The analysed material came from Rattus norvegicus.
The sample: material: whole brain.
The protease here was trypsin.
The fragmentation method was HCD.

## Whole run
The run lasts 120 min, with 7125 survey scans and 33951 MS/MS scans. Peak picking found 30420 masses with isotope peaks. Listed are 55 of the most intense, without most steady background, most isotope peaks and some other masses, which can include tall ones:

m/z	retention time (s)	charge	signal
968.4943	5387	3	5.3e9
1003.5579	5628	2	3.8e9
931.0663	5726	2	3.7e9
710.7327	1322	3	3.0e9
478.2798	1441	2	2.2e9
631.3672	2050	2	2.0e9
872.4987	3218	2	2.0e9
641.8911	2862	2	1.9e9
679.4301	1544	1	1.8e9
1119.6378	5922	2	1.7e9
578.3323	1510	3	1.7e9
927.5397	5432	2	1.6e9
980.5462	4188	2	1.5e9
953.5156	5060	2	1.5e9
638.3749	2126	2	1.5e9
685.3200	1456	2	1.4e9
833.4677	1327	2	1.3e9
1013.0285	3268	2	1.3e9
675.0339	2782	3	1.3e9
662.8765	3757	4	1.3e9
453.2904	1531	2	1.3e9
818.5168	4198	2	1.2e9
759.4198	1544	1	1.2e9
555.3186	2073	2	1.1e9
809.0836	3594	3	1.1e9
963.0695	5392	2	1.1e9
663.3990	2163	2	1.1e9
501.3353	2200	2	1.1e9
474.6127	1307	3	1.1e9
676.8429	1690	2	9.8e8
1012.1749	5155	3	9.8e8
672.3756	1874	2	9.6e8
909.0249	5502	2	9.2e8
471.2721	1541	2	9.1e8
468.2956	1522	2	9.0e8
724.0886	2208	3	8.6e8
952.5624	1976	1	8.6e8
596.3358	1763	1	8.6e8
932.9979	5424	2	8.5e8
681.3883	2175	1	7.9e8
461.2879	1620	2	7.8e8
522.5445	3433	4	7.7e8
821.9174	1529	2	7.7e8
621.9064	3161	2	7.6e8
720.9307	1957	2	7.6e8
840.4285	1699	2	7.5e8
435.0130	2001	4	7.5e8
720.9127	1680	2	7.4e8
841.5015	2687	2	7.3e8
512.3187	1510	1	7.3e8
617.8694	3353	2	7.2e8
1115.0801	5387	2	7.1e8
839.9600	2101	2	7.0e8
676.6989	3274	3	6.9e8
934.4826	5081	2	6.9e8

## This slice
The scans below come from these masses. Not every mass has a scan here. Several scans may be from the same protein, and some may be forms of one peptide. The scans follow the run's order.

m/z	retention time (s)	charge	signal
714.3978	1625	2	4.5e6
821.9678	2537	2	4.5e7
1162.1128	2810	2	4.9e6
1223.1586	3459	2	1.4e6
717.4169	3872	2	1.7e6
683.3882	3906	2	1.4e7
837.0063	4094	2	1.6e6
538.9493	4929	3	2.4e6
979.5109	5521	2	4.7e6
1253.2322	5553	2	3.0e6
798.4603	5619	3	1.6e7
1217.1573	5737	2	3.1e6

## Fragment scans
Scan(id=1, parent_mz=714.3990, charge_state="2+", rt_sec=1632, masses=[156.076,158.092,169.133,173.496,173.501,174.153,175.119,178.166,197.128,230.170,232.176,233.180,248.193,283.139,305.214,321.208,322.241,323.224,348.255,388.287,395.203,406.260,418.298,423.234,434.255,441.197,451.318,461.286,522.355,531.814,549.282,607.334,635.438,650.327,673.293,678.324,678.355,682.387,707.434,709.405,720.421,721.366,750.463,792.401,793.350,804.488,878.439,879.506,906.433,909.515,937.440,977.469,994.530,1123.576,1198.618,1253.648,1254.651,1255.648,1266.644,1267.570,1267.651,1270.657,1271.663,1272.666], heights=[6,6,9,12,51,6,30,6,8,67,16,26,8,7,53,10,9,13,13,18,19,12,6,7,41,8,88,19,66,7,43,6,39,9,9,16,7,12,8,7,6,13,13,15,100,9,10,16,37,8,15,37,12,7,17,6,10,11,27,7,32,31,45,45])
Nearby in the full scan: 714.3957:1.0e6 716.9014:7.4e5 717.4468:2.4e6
Annotation: y1 +K[+304.2071] 451.32, y2 +A 522.36, y3 +I 635.44, y4 +D 750.46, y5 +E 879.51, y6 +D 994.53, b1 +[+304.2071]-E 434.26, b2 +D 549.28, b3 +E 678.32, b4 +D 793.35, b5 +I 906.43, b6 +A 977.47, a1 406.26, a3 650.33, a5 878.44, whole tag 305.21
Rank 1: [+304.2071]-EDEDIAK[+304.2071]
Match probability: 99%

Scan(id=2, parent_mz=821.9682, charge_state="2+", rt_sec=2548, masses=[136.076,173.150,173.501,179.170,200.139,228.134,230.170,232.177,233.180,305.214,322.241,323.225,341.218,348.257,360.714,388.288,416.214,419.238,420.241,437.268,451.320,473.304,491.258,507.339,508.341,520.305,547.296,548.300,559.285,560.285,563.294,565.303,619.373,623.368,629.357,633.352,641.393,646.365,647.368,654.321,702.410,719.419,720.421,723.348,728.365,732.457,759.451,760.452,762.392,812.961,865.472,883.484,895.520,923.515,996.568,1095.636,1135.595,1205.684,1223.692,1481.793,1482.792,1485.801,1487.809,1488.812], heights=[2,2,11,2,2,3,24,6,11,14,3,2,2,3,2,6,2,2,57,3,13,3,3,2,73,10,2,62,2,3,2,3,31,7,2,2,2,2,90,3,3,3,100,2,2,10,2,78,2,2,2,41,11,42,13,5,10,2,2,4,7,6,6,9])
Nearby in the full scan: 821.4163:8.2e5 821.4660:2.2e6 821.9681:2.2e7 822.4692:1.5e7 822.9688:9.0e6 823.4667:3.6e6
Annotation: y1 +K[+304.2071] 451.32, y2 +G 508.34, y3 +D 623.37, y4 +P 720.42, y4(2+) 360.71, y5 +Y 883.48, y6 +I 996.57, y7 +V 1095.64, y8 +Q 1223.69, b1 +[+304.2071]-D 420.24, b2 +Q 548.30, b3 +V 647.37, b4 +I 760.45, b5 +Y 923.52, b7 +PD 1135.60, y4-H2O 702.41, y5-H2O 865.47, y8-H2O 1205.68, b3-H2O 629.36, a2 520.31, a3 619.37, a4 732.46, a5 895.52, precursor-H2O(2+) 812.96, internal QV-CO 200.14, internal QV 228.13, internal QVI 341.22, imm(Y) 136.08, whole tag 305.21
Rank 1: [+304.2071]-DQVIYPDGK[+304.2071]
Match probability: 99%

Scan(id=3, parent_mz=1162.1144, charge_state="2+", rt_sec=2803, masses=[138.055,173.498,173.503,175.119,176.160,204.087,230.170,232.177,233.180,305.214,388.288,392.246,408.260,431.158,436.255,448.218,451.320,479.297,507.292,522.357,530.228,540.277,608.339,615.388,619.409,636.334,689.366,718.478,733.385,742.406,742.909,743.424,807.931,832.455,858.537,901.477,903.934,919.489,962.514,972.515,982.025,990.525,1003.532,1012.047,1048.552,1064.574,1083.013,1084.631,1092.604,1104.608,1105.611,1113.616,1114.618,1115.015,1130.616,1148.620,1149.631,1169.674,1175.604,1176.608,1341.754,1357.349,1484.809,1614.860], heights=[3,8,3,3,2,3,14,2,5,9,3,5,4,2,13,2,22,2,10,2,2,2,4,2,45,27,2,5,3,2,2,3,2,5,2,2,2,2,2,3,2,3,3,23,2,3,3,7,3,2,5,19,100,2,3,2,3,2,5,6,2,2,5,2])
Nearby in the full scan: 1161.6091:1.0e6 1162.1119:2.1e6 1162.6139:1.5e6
Annotation: y1 +K[+304.2071] 451.32, y2 +A 522.36, y3 +P 619.41, y4 +V 718.48, y8 1148.62, b1 +[+304.2071]-M 436.26, b2 +A 507.29, b3 +E 636.33, b4 +P 733.39, b5 +V 832.46, b6 +S 919.49, b7 +A 990.53, b9 +GQ 1175.60, y6-CH4SO 858.54, y8-CH4SO 1084.63, y8-H2O 1130.62, b6-H2O 901.48, b7-H2O 972.52, a1 408.26, a2 479.30, a3 608.34, internal PEGM[+15.9949] 431.16, internal PEGM[+15.9949]V 530.23, internal PVSAGQ 540.28, whole tag 305.21, y8 isotope 1149.63, b9 isotope 1176.61
Rank 1: [+304.2071]-MAEPVSAGQPEGM[+15.9949]VPAK[+304.2071]
Match probability: 99%

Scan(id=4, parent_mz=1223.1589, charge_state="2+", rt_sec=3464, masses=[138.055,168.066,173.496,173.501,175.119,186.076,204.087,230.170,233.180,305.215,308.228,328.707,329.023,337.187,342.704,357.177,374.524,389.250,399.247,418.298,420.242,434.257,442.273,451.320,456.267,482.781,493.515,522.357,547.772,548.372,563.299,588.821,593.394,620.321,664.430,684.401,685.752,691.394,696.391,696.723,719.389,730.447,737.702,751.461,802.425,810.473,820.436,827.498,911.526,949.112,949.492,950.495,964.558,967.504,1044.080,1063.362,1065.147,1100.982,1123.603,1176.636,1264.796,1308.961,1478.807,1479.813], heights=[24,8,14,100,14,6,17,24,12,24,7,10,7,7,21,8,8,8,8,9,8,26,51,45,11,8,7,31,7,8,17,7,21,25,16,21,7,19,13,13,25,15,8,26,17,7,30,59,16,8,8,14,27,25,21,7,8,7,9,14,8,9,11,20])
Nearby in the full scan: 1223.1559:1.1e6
Annotation: y1 +K[+304.2071] 451.32, y2 +A 522.36, y3 +A 593.39, y4 +A 664.43, y5 +S 751.46, y13 1478.81, b1 +[+304.2071]-E 434.26, b2 +E 563.30, b3 +G 620.32, b4 +V 719.39, b5 +T 820.44, b6 +F 967.50, b5-H2O 802.43, b6-H2O 949.49, a4 691.39, whole tag 305.22
Rank 1: [+304.2071]-EEGVTFPSAGSQTVSAAAK[+304.2071]
Match probability: 99%

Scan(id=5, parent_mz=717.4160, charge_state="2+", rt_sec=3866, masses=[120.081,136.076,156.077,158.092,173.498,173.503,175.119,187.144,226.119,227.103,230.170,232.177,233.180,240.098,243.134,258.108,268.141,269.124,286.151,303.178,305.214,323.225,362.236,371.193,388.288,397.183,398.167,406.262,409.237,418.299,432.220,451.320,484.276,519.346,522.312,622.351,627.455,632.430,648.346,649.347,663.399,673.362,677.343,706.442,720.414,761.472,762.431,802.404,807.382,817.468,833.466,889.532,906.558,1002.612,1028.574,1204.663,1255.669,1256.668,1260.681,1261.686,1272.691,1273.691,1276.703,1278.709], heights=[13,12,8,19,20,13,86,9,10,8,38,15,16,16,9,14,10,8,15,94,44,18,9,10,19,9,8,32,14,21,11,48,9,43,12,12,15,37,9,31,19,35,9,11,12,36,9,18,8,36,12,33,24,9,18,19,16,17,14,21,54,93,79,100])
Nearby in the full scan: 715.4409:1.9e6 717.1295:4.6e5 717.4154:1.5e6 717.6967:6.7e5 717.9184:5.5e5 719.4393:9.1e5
Annotation: y1 +R 175.12, y2 +Q 303.18, y3 +E 432.22, y5 +QI 673.36, y6 +E 802.40, y8 +LI 1028.57, b1 +[+304.2071]-T 406.26, b2 +L 519.35, b3 +I 632.43, b4 +E 761.47, b5 +Q 889.53, b6 +I 1002.61, y1-NH3 158.09, y2-NH3 286.15, internal IEQ 371.19, internal LIEQ 484.28, whole tag 305.21
Rank 1: [+304.2071]-TLIEQIEQR
Match probability: 99%

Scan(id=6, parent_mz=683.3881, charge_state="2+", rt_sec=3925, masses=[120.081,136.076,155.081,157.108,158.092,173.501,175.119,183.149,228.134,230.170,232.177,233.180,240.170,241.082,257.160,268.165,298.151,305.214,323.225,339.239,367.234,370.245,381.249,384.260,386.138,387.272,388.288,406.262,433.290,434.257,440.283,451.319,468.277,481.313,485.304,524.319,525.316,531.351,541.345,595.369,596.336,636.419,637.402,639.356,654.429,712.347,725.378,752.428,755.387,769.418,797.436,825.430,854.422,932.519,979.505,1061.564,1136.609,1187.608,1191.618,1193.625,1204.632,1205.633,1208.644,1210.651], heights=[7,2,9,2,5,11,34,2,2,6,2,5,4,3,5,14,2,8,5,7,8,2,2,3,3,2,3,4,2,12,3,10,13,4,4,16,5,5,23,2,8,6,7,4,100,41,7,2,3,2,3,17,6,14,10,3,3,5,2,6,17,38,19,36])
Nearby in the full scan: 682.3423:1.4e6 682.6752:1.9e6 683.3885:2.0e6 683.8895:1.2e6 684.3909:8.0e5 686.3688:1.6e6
Annotation: y1 +R 175.12, y3 +LV 387.27, y5 +PG 541.35, y6 +I 654.43, y8 +YD 932.52, b1 +[+304.2071]-E 434.26, b3 +YD 712.35, b4 +I 825.43, b6 +PG 979.51, y1-H2O 157.11, y1-NH3 158.09, y2-NH3 257.16, y3-NH3 370.25, y5-NH3 524.32, y6-NH3 637.40, y7-NH3 752.43, a1 406.26, a4 797.44, internal PG 155.08, internal IPG 268.17, internal PGLV 367.23, internal IPGL 381.25, imm(Y) 136.08, whole tag 305.21
Rank 1: [+304.2071]-EYDIPGLVR
Match probability: 99%

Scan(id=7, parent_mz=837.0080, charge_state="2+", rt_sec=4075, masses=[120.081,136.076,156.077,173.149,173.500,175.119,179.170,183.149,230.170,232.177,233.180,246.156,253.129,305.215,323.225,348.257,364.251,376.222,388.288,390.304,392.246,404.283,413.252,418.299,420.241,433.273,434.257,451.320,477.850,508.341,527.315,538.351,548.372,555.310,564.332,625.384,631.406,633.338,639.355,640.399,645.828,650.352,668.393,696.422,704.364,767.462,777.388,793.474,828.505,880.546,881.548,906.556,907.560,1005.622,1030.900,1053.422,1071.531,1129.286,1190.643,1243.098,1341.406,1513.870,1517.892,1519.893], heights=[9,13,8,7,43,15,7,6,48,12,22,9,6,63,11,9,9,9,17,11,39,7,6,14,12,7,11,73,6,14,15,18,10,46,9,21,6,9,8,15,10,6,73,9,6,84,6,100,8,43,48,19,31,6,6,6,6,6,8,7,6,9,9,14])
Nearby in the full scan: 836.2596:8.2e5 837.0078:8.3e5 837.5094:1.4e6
Annotation: y1 +K[+304.2071] 451.32, y2 +S 538.35, y3 +S 625.38, y4 +A 696.42, y5 +P 793.47, y6 +L 906.56, y7 +V 1005.62, b1 +[+304.2071]-S 392.25, b2 +Y 555.31, b3 +L 668.39, b4 +V 767.46, b5 +L 880.55, a1 364.25, a2 527.32, a3 640.40, internal YLV 376.22, imm(Y) 136.08, whole tag 305.22, b5 isotope 881.55
Rank 1: [+304.2071]-SYLVLPASSK[+304.2071]
Match probability: 99%

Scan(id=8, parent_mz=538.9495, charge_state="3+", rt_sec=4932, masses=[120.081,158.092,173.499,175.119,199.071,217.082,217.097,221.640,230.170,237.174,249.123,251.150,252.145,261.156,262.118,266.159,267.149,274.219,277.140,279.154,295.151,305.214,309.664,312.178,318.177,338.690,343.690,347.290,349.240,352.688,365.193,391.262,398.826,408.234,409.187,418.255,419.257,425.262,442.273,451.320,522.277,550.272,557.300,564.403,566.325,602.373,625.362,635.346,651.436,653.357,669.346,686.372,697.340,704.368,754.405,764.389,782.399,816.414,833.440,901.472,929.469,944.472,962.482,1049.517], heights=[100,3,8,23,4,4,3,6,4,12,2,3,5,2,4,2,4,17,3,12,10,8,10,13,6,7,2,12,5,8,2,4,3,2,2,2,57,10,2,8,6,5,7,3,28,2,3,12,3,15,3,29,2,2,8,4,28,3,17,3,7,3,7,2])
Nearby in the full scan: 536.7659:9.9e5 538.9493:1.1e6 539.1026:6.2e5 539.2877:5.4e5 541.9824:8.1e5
Annotation: y1 +R 175.12, y2 +H 312.18, y3 +L 425.26, y5 +FN 686.37, y5(2+) 343.69, y6 +F 833.44, y7 +E 962.48, y8 +S 1049.52, b1 +[+304.2071]-N 419.26, b2 +F 566.33, b3 +S 653.36, b4 +E 782.40, b5 +F 929.47, y1-NH3 158.09, y2-NH3 295.15, y3-NH3 408.23, y4-NH3 522.28, y5-NH3 669.35, y6-NH3 816.41, y7-H2O 944.47, b3-H2O 635.35, b4-H2O 764.39, a1 391.26, a3 625.36, a4 754.41, a5 901.47, internal SE-H2O 199.07, internal SE 217.08, internal LH 251.15, internal FN 262.12, internal NLH 365.19, internal FFN 409.19, imm(F) 120.08, whole tag 305.21
Rank 1: [+304.2071]-NFSEFFNLHR
Match probability: 99%

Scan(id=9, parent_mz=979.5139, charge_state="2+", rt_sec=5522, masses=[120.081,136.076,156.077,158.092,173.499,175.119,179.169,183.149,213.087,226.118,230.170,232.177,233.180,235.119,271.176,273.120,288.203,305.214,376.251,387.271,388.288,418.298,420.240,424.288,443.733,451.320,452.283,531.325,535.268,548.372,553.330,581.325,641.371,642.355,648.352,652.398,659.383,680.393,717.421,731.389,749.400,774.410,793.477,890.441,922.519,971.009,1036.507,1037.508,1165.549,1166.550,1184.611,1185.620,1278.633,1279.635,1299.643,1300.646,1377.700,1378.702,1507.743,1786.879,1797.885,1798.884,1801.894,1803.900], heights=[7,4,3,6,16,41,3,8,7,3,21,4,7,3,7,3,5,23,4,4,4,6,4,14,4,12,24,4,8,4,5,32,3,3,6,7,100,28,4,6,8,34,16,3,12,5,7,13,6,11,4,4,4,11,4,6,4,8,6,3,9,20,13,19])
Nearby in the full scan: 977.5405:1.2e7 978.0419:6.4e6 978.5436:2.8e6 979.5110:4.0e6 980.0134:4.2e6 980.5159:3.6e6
Annotation: y1 +R 175.12, y2 +L 288.20, y3 +V 387.27, y5 +GS 531.33, y7 +GA 659.38, y8 +D 774.41, y10 +FD 1036.51, y11 +E 1165.55, y12 +I 1278.63, y13 +V 1377.70, b1 +[+304.2071]-F 452.28, b2 +E 581.33, b3 +V 680.39, b4 +I 793.48, b5 +E 922.52, b7 +FD 1184.61, b8 +D 1299.64, y1-NH3 158.09, y2-NH3 271.18, y7-H2O 641.37, y7-NH3 642.36, a1 424.29, a2 553.33, a3 652.40, internal GAGS 273.12, imm(F) 120.08, whole tag 305.21, b7 isotope 1185.62, b8 isotope 1300.65
Rank 1: [+304.2071]-FEVIEFDDGAGSVLR
Match probability: 99%

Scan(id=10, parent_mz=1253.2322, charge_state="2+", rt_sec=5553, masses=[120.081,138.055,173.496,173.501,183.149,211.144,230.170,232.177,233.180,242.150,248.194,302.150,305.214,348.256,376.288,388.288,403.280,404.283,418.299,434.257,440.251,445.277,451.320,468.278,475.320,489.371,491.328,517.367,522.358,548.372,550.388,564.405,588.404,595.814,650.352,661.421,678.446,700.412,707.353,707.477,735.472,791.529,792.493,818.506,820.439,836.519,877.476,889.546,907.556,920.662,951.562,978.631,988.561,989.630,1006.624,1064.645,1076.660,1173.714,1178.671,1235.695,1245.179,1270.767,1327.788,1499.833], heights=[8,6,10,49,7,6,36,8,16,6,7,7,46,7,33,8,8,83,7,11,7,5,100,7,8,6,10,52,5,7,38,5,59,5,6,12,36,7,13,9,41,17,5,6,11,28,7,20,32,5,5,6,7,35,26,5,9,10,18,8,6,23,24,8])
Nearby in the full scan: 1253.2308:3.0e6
Annotation: y1 +K[+304.2071] 451.32, y2 +V 550.39, y3 +Q 678.45, y4 +I 791.53, y6 +PT 989.63, y7 +S 1076.66, y8 +P 1173.71, y9 +P 1270.77, y10 +G 1327.79, y12 +GD 1499.83, b1 +[+304.2071]-V 404.28, b2 +L 517.37, b3 +A 588.40, b4 +F 735.47, b5 +T 836.52, b6 +A 907.56, b7 +V 1006.62, b9 +GD 1178.67, b10 +G 1235.70, y3-NH3 661.42, b5-H2O 818.51, b6-H2O 889.55, a1 376.29, a2 489.37, a4 707.48, a7 978.63, internal IQ 242.15, internal PTIQ 440.25, imm(F) 120.08, whole tag 305.21
Rank 1: [+304.2071]-VLAFTAVGDGPPSPTIQVK[+304.2071]
Match probability: 99%

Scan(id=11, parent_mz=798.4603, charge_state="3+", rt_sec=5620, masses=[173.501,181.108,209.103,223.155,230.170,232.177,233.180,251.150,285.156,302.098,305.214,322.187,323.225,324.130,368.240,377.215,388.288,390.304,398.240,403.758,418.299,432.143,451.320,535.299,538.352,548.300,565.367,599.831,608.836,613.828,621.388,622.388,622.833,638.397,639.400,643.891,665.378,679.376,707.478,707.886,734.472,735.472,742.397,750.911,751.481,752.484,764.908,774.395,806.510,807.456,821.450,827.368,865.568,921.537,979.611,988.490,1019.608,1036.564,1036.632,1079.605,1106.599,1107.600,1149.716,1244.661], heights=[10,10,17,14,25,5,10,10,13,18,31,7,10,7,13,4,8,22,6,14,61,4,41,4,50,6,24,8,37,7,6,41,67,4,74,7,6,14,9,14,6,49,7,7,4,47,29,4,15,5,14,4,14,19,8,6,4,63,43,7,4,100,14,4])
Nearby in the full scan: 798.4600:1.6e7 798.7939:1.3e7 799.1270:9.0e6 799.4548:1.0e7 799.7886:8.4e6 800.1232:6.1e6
Annotation: y1 +K[+304.2071] 451.32, y2 +S 538.35, y3 +T 639.40, y4 +L 752.48, y5 +L 865.57, y6 +N 979.61, y7 +G 1036.63, y8 +I 1149.72, y9(2+) +H 643.89, b1 +[+304.2071]-I 418.30, b2 +F 565.37, b3 +G 622.39, b4 +I 735.47, b5 +A 806.51, b6 +D 921.54, b7 +D 1036.56, b8 +A 1107.60, b9 +H 1244.66, b9(2+) 622.83, b10(2+) +I 679.38, b11(2+) +G 707.89, b12(2+) +N 764.91, b13(2+) +L 821.45, y3-H2O 621.39, y4-H2O 734.47, y7-NH3 1019.61, b9-H2O(2+) 613.83, a1 390.30, a4 707.48, a8 1079.61, internal AH-CO 181.11, internal AH 209.10, internal HI-CO 223.16, internal HI 251.15, internal IGN 285.16, internal ADD 302.10, internal AHI 322.19, internal DAH 324.13, internal IGNL 398.24, whole tag 305.21
Rank 1: [+304.2071]-IFGIADDAHIGNLLTSK[+304.2071]
Match probability: 99%

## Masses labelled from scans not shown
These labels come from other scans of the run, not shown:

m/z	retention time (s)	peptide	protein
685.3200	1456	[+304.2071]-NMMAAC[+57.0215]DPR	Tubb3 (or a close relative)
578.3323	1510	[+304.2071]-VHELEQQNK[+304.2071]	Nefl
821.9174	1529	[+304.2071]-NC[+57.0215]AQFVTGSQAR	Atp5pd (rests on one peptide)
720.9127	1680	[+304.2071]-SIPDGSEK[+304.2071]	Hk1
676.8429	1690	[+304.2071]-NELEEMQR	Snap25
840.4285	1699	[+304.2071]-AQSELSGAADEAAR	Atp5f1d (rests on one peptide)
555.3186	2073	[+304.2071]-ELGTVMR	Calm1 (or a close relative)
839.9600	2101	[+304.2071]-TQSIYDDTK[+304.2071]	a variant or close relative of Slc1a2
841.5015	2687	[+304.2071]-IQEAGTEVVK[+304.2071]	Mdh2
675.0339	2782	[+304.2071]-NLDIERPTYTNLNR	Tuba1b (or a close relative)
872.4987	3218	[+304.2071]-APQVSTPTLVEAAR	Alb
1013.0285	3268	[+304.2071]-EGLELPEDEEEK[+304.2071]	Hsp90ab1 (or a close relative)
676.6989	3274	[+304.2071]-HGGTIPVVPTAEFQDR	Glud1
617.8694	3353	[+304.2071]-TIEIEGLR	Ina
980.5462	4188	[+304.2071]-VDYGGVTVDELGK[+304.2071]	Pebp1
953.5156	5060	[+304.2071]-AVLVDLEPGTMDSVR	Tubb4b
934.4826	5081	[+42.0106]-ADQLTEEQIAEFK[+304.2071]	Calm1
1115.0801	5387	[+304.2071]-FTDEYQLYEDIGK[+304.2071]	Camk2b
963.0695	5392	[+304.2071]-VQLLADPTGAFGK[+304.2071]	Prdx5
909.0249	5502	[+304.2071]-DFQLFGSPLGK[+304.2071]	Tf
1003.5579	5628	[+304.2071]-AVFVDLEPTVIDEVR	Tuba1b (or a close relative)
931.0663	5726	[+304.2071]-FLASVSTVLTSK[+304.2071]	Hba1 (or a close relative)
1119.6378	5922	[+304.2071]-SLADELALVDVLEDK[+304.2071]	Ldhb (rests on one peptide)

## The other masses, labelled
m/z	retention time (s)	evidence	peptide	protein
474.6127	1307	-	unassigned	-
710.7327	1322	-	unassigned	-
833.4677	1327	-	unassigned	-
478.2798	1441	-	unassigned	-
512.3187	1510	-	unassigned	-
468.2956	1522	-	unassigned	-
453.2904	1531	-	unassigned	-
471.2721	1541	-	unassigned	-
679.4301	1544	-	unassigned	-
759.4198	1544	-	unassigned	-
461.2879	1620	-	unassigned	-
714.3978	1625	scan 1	[+304.2071]-EDEDIAK[+304.2071]	Stam2
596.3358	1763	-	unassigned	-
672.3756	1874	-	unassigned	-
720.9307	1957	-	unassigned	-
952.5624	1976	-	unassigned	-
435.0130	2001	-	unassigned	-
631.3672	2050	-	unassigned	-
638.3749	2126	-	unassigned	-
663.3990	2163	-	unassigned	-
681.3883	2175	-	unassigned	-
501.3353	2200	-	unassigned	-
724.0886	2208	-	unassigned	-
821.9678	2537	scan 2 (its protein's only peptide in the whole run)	[+304.2071]-DQVIYPDGK[+304.2071]	Abcd3 (rests on one peptide)
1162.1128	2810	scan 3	[+304.2071]-MAEPVSAGQPEGM[+15.9949]VPAK[+304.2071]	Gprin1
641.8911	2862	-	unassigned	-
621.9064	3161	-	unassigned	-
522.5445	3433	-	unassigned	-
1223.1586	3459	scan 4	[+304.2071]-EEGVTFPSAGSQTVSAAAK[+304.2071]	Stam2
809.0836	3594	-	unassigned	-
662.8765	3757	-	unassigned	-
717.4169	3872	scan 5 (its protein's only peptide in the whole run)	[+304.2071]-TLIEQIEQR	Cog3 (rests on one peptide)
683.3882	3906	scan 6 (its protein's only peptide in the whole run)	[+304.2071]-EYDIPGLVR	Ptpn5 (rests on one peptide)
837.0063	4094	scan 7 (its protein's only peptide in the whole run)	[+304.2071]-SYLVLPASSK[+304.2071]	Cntnap4 (rests on one peptide)
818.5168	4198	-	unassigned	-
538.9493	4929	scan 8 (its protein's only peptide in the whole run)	[+304.2071]-NFSEFFNLHR	Mx2 (or a close relative) (rests on one peptide)
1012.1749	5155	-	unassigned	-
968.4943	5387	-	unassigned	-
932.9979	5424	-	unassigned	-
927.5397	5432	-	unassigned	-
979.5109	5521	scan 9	[+304.2071]-FEVIEFDDGAGSVLR	Ptprf
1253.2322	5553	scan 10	[+304.2071]-VLAFTAVGDGPPSPTIQVK[+304.2071]	Ptprf
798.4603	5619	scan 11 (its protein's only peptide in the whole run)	[+304.2071]-IFGIADDAHIGNLLTSK[+304.2071]	Dpy19l1 (rests on one peptide)
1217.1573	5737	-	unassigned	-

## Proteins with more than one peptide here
- Scans 1 and 4: 2 peptides of Signal transducing adapter molecule 2 (Stam2, Q5XHY7). These scans cover residues 138-156 and 166-172 of its 523 residues.
- Scans 9 and 10: 2 peptides of Receptor-type tyrosine-protein phosphatase F (Ptprf, Q64604). These scans cover residues 78-92 and 488-506 of its 1898 residues.